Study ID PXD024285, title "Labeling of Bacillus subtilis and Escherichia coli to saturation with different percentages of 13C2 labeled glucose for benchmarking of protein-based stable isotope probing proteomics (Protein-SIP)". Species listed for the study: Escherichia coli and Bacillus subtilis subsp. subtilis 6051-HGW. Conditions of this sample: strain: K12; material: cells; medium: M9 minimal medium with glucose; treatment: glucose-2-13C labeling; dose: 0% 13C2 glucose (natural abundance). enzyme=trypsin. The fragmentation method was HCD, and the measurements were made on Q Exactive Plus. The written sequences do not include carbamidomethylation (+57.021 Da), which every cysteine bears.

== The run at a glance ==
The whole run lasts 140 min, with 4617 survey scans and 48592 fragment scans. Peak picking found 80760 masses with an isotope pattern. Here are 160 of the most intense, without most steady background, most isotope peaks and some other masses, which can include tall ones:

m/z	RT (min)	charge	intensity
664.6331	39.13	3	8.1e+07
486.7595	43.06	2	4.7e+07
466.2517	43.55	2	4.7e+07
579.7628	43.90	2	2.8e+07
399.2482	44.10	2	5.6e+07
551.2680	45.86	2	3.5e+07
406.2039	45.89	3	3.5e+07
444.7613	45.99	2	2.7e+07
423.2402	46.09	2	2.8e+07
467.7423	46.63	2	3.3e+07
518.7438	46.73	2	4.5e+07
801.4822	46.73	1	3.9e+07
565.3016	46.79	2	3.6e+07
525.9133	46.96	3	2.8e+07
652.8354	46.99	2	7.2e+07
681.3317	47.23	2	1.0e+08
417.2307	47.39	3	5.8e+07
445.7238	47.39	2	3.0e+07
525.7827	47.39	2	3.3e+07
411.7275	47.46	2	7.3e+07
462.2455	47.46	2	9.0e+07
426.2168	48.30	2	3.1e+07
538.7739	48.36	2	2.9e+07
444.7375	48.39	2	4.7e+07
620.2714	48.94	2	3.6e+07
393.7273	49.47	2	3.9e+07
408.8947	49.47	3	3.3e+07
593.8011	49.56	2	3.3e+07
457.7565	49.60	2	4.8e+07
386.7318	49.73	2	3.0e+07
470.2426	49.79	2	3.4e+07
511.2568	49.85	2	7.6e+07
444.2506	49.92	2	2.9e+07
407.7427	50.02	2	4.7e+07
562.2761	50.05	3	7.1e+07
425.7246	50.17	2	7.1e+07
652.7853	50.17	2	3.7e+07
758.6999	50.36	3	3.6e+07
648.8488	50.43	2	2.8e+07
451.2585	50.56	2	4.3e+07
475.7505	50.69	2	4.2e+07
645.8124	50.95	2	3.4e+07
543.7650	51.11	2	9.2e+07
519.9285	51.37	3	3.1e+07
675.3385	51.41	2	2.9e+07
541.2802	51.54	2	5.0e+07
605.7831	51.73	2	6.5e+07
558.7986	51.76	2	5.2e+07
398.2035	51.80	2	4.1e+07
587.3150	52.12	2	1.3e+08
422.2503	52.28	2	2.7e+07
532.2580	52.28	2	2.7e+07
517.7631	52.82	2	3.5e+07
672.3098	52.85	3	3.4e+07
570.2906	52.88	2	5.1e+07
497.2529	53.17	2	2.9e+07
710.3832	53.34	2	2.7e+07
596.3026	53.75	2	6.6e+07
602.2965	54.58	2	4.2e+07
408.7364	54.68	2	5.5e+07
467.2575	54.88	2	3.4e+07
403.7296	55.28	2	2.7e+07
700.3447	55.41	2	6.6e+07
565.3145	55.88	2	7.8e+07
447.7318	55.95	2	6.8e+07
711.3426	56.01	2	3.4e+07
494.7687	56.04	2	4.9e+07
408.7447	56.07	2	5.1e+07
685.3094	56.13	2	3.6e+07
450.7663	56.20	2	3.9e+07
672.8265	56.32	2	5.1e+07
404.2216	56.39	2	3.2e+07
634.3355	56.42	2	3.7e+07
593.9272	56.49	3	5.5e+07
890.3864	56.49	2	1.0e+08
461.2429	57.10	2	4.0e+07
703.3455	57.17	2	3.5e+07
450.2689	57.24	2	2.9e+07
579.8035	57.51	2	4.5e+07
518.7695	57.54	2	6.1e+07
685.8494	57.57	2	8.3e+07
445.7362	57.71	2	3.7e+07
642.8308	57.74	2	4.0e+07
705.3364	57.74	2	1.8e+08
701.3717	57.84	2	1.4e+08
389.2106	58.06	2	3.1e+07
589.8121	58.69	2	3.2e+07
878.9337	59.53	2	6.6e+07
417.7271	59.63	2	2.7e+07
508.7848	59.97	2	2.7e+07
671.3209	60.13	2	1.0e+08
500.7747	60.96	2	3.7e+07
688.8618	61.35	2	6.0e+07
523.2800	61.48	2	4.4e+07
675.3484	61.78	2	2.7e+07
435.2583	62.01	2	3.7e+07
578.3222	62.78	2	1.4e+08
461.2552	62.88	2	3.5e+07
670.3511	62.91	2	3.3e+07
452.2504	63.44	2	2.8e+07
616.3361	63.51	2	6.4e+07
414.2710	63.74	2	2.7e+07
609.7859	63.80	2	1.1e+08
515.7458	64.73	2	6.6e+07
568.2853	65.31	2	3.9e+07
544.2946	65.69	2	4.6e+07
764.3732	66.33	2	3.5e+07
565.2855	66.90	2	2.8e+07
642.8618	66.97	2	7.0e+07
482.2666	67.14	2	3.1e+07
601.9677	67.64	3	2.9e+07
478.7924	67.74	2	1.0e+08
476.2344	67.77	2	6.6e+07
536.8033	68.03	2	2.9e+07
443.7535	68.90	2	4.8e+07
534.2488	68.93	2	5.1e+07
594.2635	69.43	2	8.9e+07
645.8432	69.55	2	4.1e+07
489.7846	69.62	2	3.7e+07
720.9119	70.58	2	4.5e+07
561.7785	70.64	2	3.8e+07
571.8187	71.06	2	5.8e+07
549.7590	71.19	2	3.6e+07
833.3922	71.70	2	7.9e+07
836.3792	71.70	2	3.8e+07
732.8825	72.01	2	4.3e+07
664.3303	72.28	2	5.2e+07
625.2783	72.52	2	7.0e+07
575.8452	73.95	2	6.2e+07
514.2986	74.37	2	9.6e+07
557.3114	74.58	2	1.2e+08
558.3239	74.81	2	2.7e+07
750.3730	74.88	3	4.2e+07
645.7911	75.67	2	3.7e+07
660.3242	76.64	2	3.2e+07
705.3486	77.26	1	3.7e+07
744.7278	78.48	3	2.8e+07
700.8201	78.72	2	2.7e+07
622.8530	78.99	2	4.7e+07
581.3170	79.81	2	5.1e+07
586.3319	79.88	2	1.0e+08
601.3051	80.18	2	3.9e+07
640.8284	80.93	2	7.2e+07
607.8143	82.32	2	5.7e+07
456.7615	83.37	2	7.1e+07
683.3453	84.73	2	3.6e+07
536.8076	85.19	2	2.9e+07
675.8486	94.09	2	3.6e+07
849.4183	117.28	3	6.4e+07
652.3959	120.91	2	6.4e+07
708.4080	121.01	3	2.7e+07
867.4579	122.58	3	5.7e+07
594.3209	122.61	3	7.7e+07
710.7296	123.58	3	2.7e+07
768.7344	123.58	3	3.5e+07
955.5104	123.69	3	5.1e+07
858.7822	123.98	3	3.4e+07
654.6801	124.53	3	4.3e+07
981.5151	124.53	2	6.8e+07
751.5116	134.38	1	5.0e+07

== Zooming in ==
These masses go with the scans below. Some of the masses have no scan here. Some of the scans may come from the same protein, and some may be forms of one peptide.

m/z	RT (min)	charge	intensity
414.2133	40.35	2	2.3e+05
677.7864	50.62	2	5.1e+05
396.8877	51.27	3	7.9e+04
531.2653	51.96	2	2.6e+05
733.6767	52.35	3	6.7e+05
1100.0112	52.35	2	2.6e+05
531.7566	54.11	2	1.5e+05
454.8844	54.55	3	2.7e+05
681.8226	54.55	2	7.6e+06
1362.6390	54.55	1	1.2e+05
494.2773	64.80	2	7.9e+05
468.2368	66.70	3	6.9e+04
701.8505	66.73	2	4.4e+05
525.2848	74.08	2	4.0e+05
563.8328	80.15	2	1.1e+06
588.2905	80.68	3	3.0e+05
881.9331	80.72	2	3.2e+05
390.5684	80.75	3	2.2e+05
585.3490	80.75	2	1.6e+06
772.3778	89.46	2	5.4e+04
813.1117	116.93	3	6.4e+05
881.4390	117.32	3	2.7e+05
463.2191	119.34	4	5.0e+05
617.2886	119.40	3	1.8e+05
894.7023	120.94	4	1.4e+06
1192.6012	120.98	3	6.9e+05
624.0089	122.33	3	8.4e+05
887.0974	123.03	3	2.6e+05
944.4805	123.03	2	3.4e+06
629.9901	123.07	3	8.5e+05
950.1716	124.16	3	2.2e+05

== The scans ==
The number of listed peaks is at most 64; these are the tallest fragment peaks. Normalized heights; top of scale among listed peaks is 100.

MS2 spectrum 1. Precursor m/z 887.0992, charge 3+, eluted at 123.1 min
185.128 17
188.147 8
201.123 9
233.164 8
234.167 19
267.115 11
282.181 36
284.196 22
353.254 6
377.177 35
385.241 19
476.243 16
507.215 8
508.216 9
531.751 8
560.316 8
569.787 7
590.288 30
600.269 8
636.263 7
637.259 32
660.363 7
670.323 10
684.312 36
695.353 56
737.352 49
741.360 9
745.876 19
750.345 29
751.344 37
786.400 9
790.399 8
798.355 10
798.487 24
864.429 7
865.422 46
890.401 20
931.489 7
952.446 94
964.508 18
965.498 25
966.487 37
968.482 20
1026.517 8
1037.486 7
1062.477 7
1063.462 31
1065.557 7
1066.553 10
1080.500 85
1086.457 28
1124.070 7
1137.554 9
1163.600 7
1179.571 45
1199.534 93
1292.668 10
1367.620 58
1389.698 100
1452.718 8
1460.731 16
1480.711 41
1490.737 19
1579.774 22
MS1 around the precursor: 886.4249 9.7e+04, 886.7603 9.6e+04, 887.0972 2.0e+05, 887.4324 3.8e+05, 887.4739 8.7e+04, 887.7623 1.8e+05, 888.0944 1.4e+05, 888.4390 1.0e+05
Top hit: MYDYLRDELPALVQSQFNVSDR
Probability: 0.99
From: S-formylglutathione hydrolase YeiG (yeiG, Q8X635)
Assigned peaks:
  952.446 y8
  1199.534 b9
  1080.500 y9
  1367.620 b11
  737.352 y6
  865.422 y7
  1179.571 y10
  1480.711 b12
  282.181 int LPA
  684.312 b11^2+
  377.177 y3
  1063.462 y9-NH3
  590.288 y5
  1086.457 b8
  284.196 int ALV
  1579.774 b13
  185.128 int AL
  1460.731 y13
  476.243 y4
  267.115 a2
  1292.668 y11
  600.269 b9^2+
  1452.718 a12
  790.399 b13^2+
  531.751 y9-H2O^2+
  1062.477 y9-H2O

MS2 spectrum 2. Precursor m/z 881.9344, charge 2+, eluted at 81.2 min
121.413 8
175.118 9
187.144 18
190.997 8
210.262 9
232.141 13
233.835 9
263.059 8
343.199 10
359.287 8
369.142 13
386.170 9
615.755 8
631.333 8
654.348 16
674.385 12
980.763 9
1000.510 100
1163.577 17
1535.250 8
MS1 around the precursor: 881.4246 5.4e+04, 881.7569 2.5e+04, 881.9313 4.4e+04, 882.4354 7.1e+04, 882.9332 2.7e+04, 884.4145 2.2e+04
Top hit: TLQEQYPNDTDLLGR
Probability: 0.90
From: Glycogen phosphorylase (glgP, P0AC86)
Assigned peaks:
  1000.510 y9
  187.144 a2
  1163.577 y10
  232.141 y2
  674.385 y6
  343.199 b3
  175.118 y1
  386.170 int QEQ

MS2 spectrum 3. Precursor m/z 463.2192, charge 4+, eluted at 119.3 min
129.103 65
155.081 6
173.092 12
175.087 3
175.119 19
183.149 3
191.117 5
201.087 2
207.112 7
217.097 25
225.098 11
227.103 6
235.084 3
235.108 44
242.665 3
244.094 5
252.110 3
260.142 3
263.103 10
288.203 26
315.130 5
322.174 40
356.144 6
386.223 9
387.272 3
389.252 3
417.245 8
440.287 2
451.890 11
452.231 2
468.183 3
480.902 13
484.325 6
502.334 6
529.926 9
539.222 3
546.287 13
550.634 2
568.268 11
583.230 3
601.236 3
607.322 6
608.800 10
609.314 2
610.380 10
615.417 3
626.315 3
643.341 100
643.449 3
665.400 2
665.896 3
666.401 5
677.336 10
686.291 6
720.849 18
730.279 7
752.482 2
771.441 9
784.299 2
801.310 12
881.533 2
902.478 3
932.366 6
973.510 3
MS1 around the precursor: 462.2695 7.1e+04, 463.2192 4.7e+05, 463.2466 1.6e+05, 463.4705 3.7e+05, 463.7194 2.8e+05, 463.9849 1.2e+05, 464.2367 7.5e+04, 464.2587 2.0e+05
Top hit: FDFSHNEAMKPEEIR
Probability: 0.99
From: Alanine--tRNA ligase (alaS, P00957)
Assigned peaks:
  643.341 y5
  235.108 a2
  322.174 y5^2+
  288.203 y2
  175.119 y1
  720.849 y12^2+
  480.902 y12^3+
  546.287 y4
  173.092 int EA-CO
  568.268 y14^3+
  225.098 int SH
  451.890 y11^3+
  263.103 b2
  608.800 y10^2+
  677.336 y11^2+
  386.223 y6^2+
  771.441 y6
  529.926 y13^3+
  417.245 y3
  356.144 int PEE
  227.103 int PE
  315.130 int NEA
  244.094 int NE
  902.478 y7
  252.110 int HN
  626.315 y5-NH3
  260.142 int MK
  468.183 int SHNE
  973.510 y8
  201.087 int EA

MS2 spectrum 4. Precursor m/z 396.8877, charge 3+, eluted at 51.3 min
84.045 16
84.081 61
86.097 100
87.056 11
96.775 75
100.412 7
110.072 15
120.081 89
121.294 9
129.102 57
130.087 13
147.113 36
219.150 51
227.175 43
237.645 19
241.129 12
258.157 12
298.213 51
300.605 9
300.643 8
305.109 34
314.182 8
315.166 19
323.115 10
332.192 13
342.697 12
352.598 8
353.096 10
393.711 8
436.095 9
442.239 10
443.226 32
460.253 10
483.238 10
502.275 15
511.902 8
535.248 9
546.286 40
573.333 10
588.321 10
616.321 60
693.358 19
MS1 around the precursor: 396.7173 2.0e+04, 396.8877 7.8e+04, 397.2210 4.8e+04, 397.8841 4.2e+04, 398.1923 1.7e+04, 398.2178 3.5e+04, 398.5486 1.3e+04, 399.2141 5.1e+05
Top hit: TRPFNIQQGK
Probability: 0.99
From: Antitoxin PrlF (prlF, P15373)
Assigned peaks:
  86.097 immonium L/I
  120.081 immonium F
  84.081 immonium K-NH3
  616.321 b5
  129.102 y1-H2O
  147.113 y1
  443.226 y4-NH3
  315.166 y3-NH3
  84.045 immonium Q-NH3
  502.275 b4
  130.087 y1-NH3
  332.192 y3
  241.129 b2-NH3
  258.157 b2
  87.056 immonium N
  573.333 y5
  442.239 y4-H2O
  460.253 y4
  314.182 y3-H2O

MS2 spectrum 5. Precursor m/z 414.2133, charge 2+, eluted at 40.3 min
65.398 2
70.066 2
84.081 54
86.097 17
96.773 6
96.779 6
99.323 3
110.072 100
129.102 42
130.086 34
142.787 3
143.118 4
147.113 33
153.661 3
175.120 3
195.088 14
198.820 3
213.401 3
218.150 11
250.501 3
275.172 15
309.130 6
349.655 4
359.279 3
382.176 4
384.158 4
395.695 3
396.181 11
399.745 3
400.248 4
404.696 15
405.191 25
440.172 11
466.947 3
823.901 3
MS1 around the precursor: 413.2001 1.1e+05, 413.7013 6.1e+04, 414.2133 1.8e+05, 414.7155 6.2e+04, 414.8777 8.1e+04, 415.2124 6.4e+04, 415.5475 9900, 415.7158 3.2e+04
Top hit: HGNMLGAK
Probability: 0.99
From: Alanine--tRNA ligase (alaS, P00957)
Assigned peaks:
  110.072 immonium H
  84.081 immonium K-NH3
  129.102 y1-H2O
  130.086 y1-NH3
  147.113 y1
  86.097 immonium L/I
  275.172 y3
  195.088 b2
  218.150 y2
  440.172 b4
  309.130 b3

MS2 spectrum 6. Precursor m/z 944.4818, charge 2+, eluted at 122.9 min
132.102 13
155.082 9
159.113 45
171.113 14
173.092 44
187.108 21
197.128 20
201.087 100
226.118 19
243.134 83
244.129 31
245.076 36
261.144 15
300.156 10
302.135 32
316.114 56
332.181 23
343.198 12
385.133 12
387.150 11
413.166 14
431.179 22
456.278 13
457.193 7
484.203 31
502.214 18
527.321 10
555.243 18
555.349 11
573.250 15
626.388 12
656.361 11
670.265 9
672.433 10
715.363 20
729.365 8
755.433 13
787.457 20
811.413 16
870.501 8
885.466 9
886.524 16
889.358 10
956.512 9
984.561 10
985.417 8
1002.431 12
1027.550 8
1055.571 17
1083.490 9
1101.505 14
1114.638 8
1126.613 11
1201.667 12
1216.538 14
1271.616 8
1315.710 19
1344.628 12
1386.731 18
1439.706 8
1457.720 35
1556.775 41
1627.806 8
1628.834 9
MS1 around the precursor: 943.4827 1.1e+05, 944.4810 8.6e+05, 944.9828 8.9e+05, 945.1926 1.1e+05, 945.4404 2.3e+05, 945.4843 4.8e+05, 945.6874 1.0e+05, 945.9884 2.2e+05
Top hit: SVDEAANSDIVDKLVAEL
Probability: 0.99
From: ATP synthase subunit b (atpF, P0ABA2)
Assigned peaks:
  201.087 int EA
  243.134 y2-H2O
  316.114 int DEA
  159.113 a2
  173.092 int EA-CO
  1556.775 b15
  245.076 int DE
  1457.720 b14
  302.135 b3
  484.203 b5-H2O
  244.129 int DK
  332.181 y3
  431.179 b4
  187.108 b2
  787.457 y7
  1315.710 y12
  502.214 b5
  555.243 b6-H2O
  1386.731 y13
  886.524 y8
  261.144 y2
  573.250 b6
  413.166 b4-H2O
  1101.505 b11
  1216.538 b12
  171.113 int VA
  456.278 int IVDK
  132.102 y1
  1344.628 b13
  1201.667 y11
  343.198 int VDK
  1002.431 b10
  387.150 int DEAA
  672.433 y6
  889.358 b9
  300.156 int VAE
  670.265 b7-NH3
  1083.490 b11-H2O
  729.365 b14^2+
  1627.806 b16
  1439.706 b14-H2O
  1114.638 y10
  985.417 b10-NH3

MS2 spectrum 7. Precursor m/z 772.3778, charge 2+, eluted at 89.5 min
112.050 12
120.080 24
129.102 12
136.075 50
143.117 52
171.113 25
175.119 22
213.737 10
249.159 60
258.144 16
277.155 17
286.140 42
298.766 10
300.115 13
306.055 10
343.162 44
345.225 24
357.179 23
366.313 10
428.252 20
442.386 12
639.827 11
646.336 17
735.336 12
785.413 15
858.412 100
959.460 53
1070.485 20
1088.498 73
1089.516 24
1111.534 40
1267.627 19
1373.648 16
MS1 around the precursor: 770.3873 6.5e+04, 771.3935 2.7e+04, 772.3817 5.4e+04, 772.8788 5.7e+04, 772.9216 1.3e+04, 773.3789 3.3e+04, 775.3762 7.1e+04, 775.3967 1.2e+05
Top hit: AVDGIETPDWDAVR
Probability: 0.90
From: Regulator of sigma E protease (rseP, P0AEH2)
Assigned peaks:
  858.412 y7
  1088.498 y9
  959.460 y8
  143.117 a2
  343.162 b4
  286.140 b3
  171.113 b2
  345.225 y3
  175.119 y1
  1070.485 y9-H2O
  646.336 y5
  258.144 a3
  1373.648 y12

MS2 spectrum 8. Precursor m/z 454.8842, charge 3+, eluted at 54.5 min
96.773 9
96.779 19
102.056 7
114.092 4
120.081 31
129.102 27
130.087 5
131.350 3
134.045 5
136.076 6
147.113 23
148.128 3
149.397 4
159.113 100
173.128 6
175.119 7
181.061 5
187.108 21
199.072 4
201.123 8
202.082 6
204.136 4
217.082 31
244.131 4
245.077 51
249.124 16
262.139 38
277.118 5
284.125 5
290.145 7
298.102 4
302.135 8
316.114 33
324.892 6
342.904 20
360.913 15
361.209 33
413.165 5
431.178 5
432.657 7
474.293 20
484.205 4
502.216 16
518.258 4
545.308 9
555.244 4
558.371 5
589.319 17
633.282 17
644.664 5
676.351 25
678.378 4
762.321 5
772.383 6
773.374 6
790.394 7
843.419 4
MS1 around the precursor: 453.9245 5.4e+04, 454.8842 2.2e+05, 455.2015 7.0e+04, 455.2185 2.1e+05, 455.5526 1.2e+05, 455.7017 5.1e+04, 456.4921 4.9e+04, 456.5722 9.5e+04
Relative to scan 6, this peptide measures about 525.32 Da lighter. Shared peaks include scan 6's b2, b3, b4 and b5. Moved by the same mass: scan 6's y6 to 147.113 (y1 here), y7 to 262.139 (y2 here), y8 to 361.209 (y3 here), y10 to 589.319 (y5 here), y11 to 676.351 (y6 here).
Top hit: SVDEAANSDIVDK
Probability: 0.99
From: ATP synthase subunit b (atpF, P0ABA2)
Assigned peaks:
  159.113 a2
  245.077 int DE
  262.139 y2
  316.114 int DEA
  361.209 y3
  217.082 int DE-CO
  129.102 y1-H2O
  676.351 y6
  147.113 y1
  187.108 b2
  474.293 y4
  589.319 y5
  502.216 b5
  302.135 b3
  102.056 immonium E
  790.394 y7
  772.383 y7-H2O
  202.082 int NS
  773.374 y7-NH3
  284.125 b3-H2O
  431.178 b4
  130.087 y1-NH3
  413.165 b4-H2O
  484.205 b5-H2O
  843.419 y8-H2O
  298.102 int DEA-H2O
  555.244 b6-H2O
  244.131 y2-H2O

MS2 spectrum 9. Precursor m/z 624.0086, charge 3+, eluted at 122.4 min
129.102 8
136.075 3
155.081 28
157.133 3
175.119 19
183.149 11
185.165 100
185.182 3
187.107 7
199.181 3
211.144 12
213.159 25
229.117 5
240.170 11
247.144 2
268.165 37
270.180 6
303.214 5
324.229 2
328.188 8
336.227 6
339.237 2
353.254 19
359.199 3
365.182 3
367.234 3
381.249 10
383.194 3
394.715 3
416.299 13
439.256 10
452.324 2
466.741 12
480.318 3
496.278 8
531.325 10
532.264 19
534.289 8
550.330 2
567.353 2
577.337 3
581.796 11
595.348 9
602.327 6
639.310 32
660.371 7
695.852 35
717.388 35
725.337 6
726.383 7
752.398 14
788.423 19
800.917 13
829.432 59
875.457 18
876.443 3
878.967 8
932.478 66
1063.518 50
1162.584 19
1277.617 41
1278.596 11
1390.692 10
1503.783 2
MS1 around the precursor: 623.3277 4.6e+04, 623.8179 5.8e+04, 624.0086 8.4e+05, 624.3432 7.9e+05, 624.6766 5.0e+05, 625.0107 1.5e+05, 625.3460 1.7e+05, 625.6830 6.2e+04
Top hit: LVGPLIDVMGSAGEDLKR
Probability: 0.99
From: Alanine--tRNA ligase (alaS, P00957)
Assigned peaks:
  185.165 a2
  932.478 y9
  829.432 y16^2+
  1063.518 y10
  1277.617 y12
  268.165 int GPL
  695.852 y13^2+
  717.388 y6
  639.310 y12^2+
  155.081 int GP
  213.159 b2
  532.264 y10^2+
  1162.584 y11
  788.423 y7
  175.119 y1
  875.457 y8
  752.398 y14^2+
  416.299 y3
  800.917 y15^2+
  211.144 int PL
  466.741 y9^2+
  183.149 int PL-CO
  581.796 y11^2+
  531.325 y4
  439.256 int PLID
  381.249 int GPLI
  1390.692 y13
  328.188 int IDV
  878.967 y17^2+
  660.371 y5
  270.180 b3
  303.214 y2
  229.117 int ID
  367.234 b4
  359.199 y6^2+
  480.318 b5
  394.715 y7^2+
  324.229 int PLI
  1503.783 y14
  452.324 a5
  339.237 a4

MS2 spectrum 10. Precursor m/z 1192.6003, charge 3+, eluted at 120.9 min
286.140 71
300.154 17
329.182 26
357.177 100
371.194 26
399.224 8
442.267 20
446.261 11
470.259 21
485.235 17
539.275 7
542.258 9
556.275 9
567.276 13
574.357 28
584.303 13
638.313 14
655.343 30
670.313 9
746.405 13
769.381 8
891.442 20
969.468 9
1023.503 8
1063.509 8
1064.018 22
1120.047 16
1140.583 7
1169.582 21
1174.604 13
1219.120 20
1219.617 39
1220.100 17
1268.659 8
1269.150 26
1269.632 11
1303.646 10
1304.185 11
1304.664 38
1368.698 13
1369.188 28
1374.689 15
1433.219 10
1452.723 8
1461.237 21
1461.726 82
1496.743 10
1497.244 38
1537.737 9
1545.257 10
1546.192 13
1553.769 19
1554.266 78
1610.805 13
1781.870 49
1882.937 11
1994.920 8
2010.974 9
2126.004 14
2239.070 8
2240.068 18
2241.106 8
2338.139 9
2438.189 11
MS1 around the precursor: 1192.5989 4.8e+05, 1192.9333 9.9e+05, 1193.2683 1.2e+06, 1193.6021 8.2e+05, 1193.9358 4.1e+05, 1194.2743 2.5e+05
Top hit: AVDAINAGQEAVVVLDQTPFYAESGGQVGDKGELK
Probability: 0.99
From: Alanine--tRNA ligase (alaS, P00957)
Assigned peaks:
  357.177 b4
  286.140 b3
  1781.870 y17
  1219.617 y23^2+ 13C
  655.343 b7
  574.357 y5
  329.182 a4
  470.259 b5
  1461.237 y28^2+
  1169.582 y22^2+
  442.267 a5
  1219.120 y23^2+
  891.442 y17^2+
  1553.769 y30^2+
  2240.068 y21 13C
  300.154 int DAI
  1120.047 y21^2+
  1374.689 y14
  638.313 b7-NH3
  2126.004 y20
  584.303 b6
  1174.604 y12
  1368.698 y26^2+
  567.276 b6-NH3
  746.405 y7
  446.261 y4
  1304.185 y25^2+
  1882.937 y18
  1303.646 y13
  1496.743 y29^2+
  1545.257 y30-NH3^2+
  1537.737 y15
  969.468 b10
  2010.974 y19
  2338.139 y22
  1268.659 y24^2+
  1452.723 y28-NH3^2+
  1063.509 y20^2+
  769.381 y15^2+
  2239.070 y21
  399.224 int VDAI

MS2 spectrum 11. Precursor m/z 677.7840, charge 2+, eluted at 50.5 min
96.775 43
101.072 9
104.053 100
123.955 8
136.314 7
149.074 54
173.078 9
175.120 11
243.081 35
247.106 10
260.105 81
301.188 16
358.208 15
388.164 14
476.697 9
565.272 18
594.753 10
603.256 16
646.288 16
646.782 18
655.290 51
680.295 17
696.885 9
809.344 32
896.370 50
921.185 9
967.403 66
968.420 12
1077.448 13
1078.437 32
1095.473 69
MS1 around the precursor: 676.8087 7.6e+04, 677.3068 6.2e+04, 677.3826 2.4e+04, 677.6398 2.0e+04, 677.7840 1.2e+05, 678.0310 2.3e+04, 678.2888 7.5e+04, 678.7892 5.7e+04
Top hit: MQQASEDEFNR
Probability: 0.90
From: 2-octaprenylphenol hydroxylase (ubiI, P25535)
Assigned peaks:
  104.053 immonium M
  260.105 b2
  1095.473 y9
  967.403 y8
  896.370 y7
  243.081 b2-NH3
  809.344 y6
  1078.437 y9-NH3
  565.272 y4
  680.295 y5
  603.256 y10-H2O^2+
  388.164 b3
  1077.448 y9-H2O
  175.120 y1
  101.072 immonium Q

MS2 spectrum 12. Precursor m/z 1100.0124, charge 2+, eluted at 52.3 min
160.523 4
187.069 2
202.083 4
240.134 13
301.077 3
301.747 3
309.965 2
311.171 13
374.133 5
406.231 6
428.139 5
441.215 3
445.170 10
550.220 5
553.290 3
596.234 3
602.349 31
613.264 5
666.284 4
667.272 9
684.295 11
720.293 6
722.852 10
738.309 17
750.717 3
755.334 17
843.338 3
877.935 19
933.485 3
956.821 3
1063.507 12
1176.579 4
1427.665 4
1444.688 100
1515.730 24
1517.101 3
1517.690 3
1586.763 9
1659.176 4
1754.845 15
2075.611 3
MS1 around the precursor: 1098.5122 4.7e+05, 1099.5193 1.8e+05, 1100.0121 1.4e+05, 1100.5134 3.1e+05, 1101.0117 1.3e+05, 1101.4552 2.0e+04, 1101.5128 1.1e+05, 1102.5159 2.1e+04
Top hit: NSGDAPAAAPGNNETTEPVGTTK
Probability: 0.90
From: Intermembrane phospholipid transport system binding protein MlaD (mlaD, P64605)
Assigned peaks:
  1444.688 y14
  602.349 y6
  1515.730 y15
  877.935 y18^2+
  755.334 b9
  738.309 b9-NH3
  1754.845 y18
  311.171 int APAA
  240.134 int APA
  684.295 b8
  722.852 y14^2+
  445.170 b5
  667.272 b8-NH3
  1586.763 y16
  406.231 y4
  613.264 b7
  428.139 b5-NH3
  374.133 b4
  1427.665 y14-NH3
  202.083 b2
  666.284 b8-H2O
  1176.579 y11
  933.485 y9
  596.234 b7-NH3

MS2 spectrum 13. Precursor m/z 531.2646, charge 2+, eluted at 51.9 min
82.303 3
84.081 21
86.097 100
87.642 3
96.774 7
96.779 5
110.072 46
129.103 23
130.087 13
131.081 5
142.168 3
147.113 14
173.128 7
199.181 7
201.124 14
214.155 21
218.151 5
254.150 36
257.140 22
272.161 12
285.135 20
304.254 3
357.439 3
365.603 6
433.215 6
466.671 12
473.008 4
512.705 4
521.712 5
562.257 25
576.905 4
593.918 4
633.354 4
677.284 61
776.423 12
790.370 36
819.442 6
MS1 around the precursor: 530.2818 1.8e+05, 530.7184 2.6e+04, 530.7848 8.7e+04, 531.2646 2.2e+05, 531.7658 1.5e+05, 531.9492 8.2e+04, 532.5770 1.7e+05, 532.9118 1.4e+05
Top hit: ASIIDESNGR
Probability: 0.90
From: Glycogen phosphorylase (glgP, P0AC86)
Assigned peaks:
  86.097 immonium L/I
  677.284 y6
  254.150 b3-H2O
  790.370 y7
  562.257 y5
  201.124 int SI
  272.161 b3
  173.128 int SI-CO
  433.215 y4
  131.081 a2

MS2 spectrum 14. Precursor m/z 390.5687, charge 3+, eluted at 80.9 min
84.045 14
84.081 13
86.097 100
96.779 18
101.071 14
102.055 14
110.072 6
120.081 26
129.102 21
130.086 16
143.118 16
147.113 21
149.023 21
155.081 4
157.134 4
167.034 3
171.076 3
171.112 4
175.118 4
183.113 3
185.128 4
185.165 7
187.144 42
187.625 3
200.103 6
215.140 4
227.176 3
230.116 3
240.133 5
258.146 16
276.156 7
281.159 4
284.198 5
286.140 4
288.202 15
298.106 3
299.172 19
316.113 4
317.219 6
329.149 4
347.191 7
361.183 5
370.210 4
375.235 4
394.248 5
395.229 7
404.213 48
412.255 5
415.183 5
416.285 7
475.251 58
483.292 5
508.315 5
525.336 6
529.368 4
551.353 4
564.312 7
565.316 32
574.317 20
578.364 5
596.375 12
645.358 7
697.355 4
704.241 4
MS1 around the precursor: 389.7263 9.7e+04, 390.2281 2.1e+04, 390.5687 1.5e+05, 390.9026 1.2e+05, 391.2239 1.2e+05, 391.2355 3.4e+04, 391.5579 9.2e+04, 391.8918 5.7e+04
Top hit: QVAILAVAGAEK
Probability: 0.99
From: ATP synthase subunit b (atpF, P0ABA2)
Assigned peaks:
  86.097 immonium L/I
  475.251 y5
  404.213 y4
  147.113 y1
  129.102 y1-H2O
  574.317 y6
  299.172 b3
  143.118 int VA-CO
  258.146 y2-H2O
  130.086 y1-NH3
  101.071 a1
  102.055 immonium E
  84.045 immonium E-H2O
  84.081 immonium K-NH3
  596.375 b6
  645.358 y7
  347.191 y3
  276.156 y2
  395.229 b4-NH3
  525.336 b5
  200.103 int AGA
  578.364 b6-H2O
  284.198 int VAI
  508.315 b5-NH3
  394.248 b4-H2O
  412.255 b4
  171.112 int VA
  281.159 b3-H2O
  157.134 int AI-CO
  185.128 int AI
  227.176 int IL
Likely also present: VGEEVEIVGIK/3 at m/z 391.22, with b3 286.140, y3 317.219, b4 415.183, y4 416.285, y5 529.368

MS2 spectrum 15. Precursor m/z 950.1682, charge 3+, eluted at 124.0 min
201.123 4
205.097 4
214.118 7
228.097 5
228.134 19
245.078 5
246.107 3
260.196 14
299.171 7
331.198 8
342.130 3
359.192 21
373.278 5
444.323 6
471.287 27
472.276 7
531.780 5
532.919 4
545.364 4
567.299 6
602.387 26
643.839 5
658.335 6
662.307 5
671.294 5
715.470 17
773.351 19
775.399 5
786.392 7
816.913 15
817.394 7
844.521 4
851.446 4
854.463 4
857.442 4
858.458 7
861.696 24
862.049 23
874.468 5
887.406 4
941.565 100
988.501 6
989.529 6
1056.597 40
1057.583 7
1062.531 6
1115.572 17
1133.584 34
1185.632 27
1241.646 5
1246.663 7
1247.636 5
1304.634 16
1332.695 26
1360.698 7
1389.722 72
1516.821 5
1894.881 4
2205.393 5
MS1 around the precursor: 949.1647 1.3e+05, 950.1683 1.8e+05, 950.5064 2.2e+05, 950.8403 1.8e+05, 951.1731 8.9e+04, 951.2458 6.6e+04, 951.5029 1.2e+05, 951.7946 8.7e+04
Top hit: TSGLLGEQYLALNVGFEDPELGTAILK
Probability: 0.99
From: Intermembrane phospholipid transport system binding protein MlaD (mlaD, P64605)
Assigned peaks:
  941.565 y9
  1389.722 y13
  1056.597 y10
  1133.584 b11
  471.287 y9^2+
  1185.632 y11
  602.387 y6
  1332.695 y12
  359.192 b4
  228.134 int LN
  1115.572 b11-H2O
  715.470 y7
  260.196 y2
  331.198 a4
  472.276 b5
  1246.663 b12
  299.171 int ALN
  786.392 b8
  1360.698 b13
  214.118 int NV
  858.458 y16^2+
  1062.531 b10
  658.335 b7
  444.323 y4
  245.078 int ED
  373.278 y3
  228.097 b3-H2O
  1516.821 b15
  844.521 y8
  205.097 int GF
  545.364 y5
  246.107 b3
  342.130 int EDP

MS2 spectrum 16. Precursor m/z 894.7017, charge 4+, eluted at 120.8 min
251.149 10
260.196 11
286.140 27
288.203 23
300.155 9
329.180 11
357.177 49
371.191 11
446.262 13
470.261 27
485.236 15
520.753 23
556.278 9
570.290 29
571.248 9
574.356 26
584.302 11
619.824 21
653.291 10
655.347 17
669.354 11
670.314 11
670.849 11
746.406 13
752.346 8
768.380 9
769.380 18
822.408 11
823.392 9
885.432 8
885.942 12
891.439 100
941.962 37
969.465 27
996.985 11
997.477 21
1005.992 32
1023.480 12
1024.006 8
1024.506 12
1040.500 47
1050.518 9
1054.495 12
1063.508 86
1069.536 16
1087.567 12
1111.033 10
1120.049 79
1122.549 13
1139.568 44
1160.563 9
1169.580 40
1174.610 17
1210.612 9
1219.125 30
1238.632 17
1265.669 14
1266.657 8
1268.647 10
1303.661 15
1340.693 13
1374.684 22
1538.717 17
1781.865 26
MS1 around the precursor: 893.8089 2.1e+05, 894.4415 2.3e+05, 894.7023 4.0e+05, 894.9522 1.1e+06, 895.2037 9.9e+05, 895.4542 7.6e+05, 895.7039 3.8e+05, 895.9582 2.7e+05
The same neutral mass as scan 10, at another charge and at about the same time. Shared peaks include that scan's y15^2+, y17, y17^2+, y20^2+, y21^2+, y22^2+, y23^2+ and y24^2+.
Top hit: AVDAINAGQEAVVVLDQTPFYAESGGQVGDKGELK
Probability: 0.99
From: Alanine--tRNA ligase (alaS, P00957)
Assigned peaks:
  891.439 y17^2+
  1063.508 y20^2+
  1120.049 y21^2+
  357.177 b4
  1040.500 b11
  1139.568 b12
  1169.580 y22^2+
  941.962 y18^2+
  1005.992 y19^2+
  1219.125 y23^2+
  470.261 b5
  286.140 b3
  969.465 b10
  574.356 y5
  1781.865 y17
  1374.684 y14
  997.477 y19-NH3^2+
  769.380 y15^2+
  1238.632 b13
  1174.610 y12
  655.347 b7
  1303.661 y13
  1122.549 b12-NH3
  446.262 y4
  746.406 y7
  1054.495 y20-H2O^2+
  1023.480 b11-NH3
  1087.567 y11
  329.180 a4
  584.302 b6
  260.196 y2
  822.408 b9-H2O
  996.985 y19-H2O^2+
  1111.033 y21-H2O^2+
  1268.647 y24^2+
  823.392 b9-NH3
  300.155 int DAI
  1210.612 y23-NH3^2+

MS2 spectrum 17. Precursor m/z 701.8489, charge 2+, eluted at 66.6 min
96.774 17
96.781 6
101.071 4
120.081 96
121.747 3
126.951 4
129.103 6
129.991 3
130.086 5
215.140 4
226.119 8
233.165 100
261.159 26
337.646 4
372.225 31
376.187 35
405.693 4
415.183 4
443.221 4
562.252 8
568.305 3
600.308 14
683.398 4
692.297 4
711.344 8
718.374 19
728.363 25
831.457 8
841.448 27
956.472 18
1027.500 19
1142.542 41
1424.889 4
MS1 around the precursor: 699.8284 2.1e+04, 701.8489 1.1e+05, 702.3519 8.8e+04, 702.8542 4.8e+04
Top hit: FLDADIQNNPQK
Probability: 0.99
From: Antitoxin PrlF (prlF, P15373)
Assigned peaks:
  233.165 a2
  120.081 immonium F
  1142.542 y10
  376.187 b3
  372.225 y3
  841.448 y7
  261.159 b2
  728.363 y6
  1027.500 y9
  956.472 y8
  600.308 y5
  562.252 b5
  711.344 y6-NH3
  226.119 int PQ
  129.103 y1-H2O
  130.086 y1-NH3
  415.183 int LDAD
  101.071 immonium Q

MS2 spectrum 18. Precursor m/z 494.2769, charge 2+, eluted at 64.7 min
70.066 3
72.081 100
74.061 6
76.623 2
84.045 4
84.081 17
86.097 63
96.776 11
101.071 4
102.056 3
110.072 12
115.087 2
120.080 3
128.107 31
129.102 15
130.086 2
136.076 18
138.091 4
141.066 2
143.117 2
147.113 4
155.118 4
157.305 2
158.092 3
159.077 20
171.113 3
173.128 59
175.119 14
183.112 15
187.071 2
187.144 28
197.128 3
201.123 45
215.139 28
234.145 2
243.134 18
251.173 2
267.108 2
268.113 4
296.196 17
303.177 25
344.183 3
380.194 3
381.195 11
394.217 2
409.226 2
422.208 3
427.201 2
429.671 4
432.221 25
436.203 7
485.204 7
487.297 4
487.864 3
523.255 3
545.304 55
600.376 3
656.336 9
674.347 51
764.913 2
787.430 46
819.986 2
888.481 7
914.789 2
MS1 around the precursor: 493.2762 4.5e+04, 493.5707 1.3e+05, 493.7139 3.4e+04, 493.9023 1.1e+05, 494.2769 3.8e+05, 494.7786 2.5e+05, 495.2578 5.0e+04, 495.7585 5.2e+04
Top hit: VTLEIEQR
Probability: 0.99
From: Intermembrane phospholipid transport system binding protein MlaD (mlaD, P64605)
Assigned peaks:
  72.081 immonium V
  86.097 immonium L/I
  173.128 a2
  545.304 y4
  674.347 y5
  787.430 y6
  201.123 b2
  187.144 int TL-CO
  215.139 int TL
  432.221 y3
  303.177 y2
  243.134 int LE
  296.196 b3-H2O
  183.112 b2-H2O
  175.119 y1
  656.336 y5-H2O
  888.481 y7
  74.061 immonium T
  101.071 immonium Q
  84.045 immonium E-H2O
  197.128 int TL-H2O
  158.092 y1-NH3
  102.056 immonium E
  344.183 int TLE
  394.217 y6^2+

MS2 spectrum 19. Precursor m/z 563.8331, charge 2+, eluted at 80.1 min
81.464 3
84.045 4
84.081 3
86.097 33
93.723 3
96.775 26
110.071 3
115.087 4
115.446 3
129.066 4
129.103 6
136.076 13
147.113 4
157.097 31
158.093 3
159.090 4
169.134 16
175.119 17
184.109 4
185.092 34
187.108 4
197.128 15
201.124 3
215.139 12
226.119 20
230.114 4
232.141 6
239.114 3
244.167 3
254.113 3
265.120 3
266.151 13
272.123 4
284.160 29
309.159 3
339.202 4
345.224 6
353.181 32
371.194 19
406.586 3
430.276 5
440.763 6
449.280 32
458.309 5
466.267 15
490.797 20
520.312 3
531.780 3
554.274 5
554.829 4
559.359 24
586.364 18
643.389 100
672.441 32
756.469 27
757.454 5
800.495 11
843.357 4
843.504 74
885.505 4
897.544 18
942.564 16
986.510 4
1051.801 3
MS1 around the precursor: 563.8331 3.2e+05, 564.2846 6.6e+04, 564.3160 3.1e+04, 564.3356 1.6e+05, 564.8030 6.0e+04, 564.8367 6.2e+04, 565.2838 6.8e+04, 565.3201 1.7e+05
Top hit: SPVSIGGVVVGR
Probability: 0.99
From: Intermembrane phospholipid transport system binding protein MlaD (mlaD, P64605)
Assigned peaks:
  643.389 y7
  843.504 y9
  185.092 b2
  86.097 immonium L/I
  353.181 b4-H2O
  157.097 a2
  284.160 b3
  756.469 y8
  371.194 b4
  586.364 y6
  175.119 y1
  169.134 int PV-CO
  942.564 y10
  197.128 int PV
  466.267 b5-H2O
  266.151 b3-H2O
  232.141 y2
  430.276 y4
  554.829 parent-H2O^2+
  187.108 int VS
  201.124 int SI
  520.312 y11^2+
  158.093 y1-NH3

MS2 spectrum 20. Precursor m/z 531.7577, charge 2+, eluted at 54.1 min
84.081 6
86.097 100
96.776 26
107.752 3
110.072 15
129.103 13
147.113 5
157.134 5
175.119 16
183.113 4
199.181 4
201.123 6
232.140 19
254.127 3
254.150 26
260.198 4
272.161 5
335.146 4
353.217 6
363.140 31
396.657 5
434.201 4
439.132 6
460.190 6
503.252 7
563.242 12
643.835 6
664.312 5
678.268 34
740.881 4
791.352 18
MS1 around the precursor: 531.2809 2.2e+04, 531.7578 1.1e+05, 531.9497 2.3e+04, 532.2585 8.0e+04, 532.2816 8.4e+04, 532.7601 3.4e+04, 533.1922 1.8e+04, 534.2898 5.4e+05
Relative to scan 13, the neutral mass is about 0.99 Da heavier. Recurring here: that scan's b3. Moved by the same mass: that scan's y4 to 434.201, y5 to 563.242, y6 to 678.268, y7 to 791.352.
Top hit: ASIIDESN(deam)GR
Probability: 0.98
From: Glycogen phosphorylase (glgP, P0AC86)
Assigned peaks:
  86.097 immonium L/I
  678.268 y6
  254.150 b3-H2O
  232.140 y2
  791.352 y7
  175.119 y1
  563.242 y5
  201.123 int SI
  272.161 b3
  434.201 y4
  183.113 int SI-H2O

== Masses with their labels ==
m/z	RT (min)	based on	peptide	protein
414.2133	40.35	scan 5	HGNMLGAK	alaS
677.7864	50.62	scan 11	MQQASEDEFNR	ubiI
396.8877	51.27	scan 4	TRPFNIQQGK	prlF
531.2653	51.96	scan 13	ASIIDESNGR	glgP
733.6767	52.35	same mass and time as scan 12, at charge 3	NSGDAPAAAPGNNETTEPVGTTK	mlaD
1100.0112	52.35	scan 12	NSGDAPAAAPGNNETTEPVGTTK	mlaD
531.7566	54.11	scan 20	ASIIDESN(deam)GR	glgP
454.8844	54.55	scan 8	SVDEAANSDIVDK	atpF
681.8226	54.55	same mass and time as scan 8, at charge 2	SVDEAANSDIVDK	atpF
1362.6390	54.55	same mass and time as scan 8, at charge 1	SVDEAANSDIVDK	atpF
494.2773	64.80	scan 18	VTLEIEQR	mlaD
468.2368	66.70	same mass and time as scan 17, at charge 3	FLDADIQNNPQK	prlF
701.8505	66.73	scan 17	FLDADIQNNPQK	prlF
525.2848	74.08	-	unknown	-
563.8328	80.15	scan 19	SPVSIGGVVVGR	mlaD
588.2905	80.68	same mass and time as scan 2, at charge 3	TLQEQYPNDTDLLGR	glgP
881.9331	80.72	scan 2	TLQEQYPNDTDLLGR	glgP
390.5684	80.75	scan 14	QVAILAVAGAEK	atpF
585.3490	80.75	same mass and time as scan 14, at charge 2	QVAILAVAGAEK	atpF
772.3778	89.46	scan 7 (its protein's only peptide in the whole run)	AVDGIETPDWDAVR	rseP (rests on one peptide)
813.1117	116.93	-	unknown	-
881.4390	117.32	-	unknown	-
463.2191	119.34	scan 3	FDFSHNEAMKPEEIR	alaS
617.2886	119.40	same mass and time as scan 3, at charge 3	FDFSHNEAMKPEEIR	alaS
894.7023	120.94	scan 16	AVDAINAGQEAVVVLDQTPFYAESGGQVGDKGELK	alaS
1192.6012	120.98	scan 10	AVDAINAGQEAVVVLDQTPFYAESGGQVGDKGELK	alaS
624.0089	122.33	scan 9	LVGPLIDVMGSAGEDLKR	alaS
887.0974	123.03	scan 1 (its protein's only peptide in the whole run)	MYDYLRDELPALVQSQFNVSDR	yeiG (rests on one peptide)
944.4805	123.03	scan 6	SVDEAANSDIVDKLVAEL	atpF
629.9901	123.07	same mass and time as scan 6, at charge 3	SVDEAANSDIVDKLVAEL	atpF
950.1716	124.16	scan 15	TSGLLGEQYLALNVGFEDPELGTAILK	mlaD

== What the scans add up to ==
- Scans 2, 13 and 20: 2 peptides of Glycogen phosphorylase (glgP, P0AC86). These scans cover residues 395-419 of its 815 residues.
- Scans 3, 5, 9, 10 and 16: 4 peptides of Alanine--tRNA ligase (alaS, P00957). These scans cover residues 320-327, 334-351, 479-513 and 596-610 of its 876 residues.
- Scans 4 and 17: 2 peptides of Antitoxin PrlF (prlF, P15373). These scans cover residues 72-93 of its 111 residues.
- Scans 6, 8 and 14: 3 peptides of ATP synthase subunit b (atpF, P0ABA2). These scans cover residues 123-134 and 139-156 of its 156 residues.
- Scans 12, 15, 18 and 19: 4 peptides of Intermembrane phospholipid transport system binding protein MlaD (mlaD, P64605). These scans cover residues 56-67, 82-89, 103-129 and 161-183 of its 183 residues.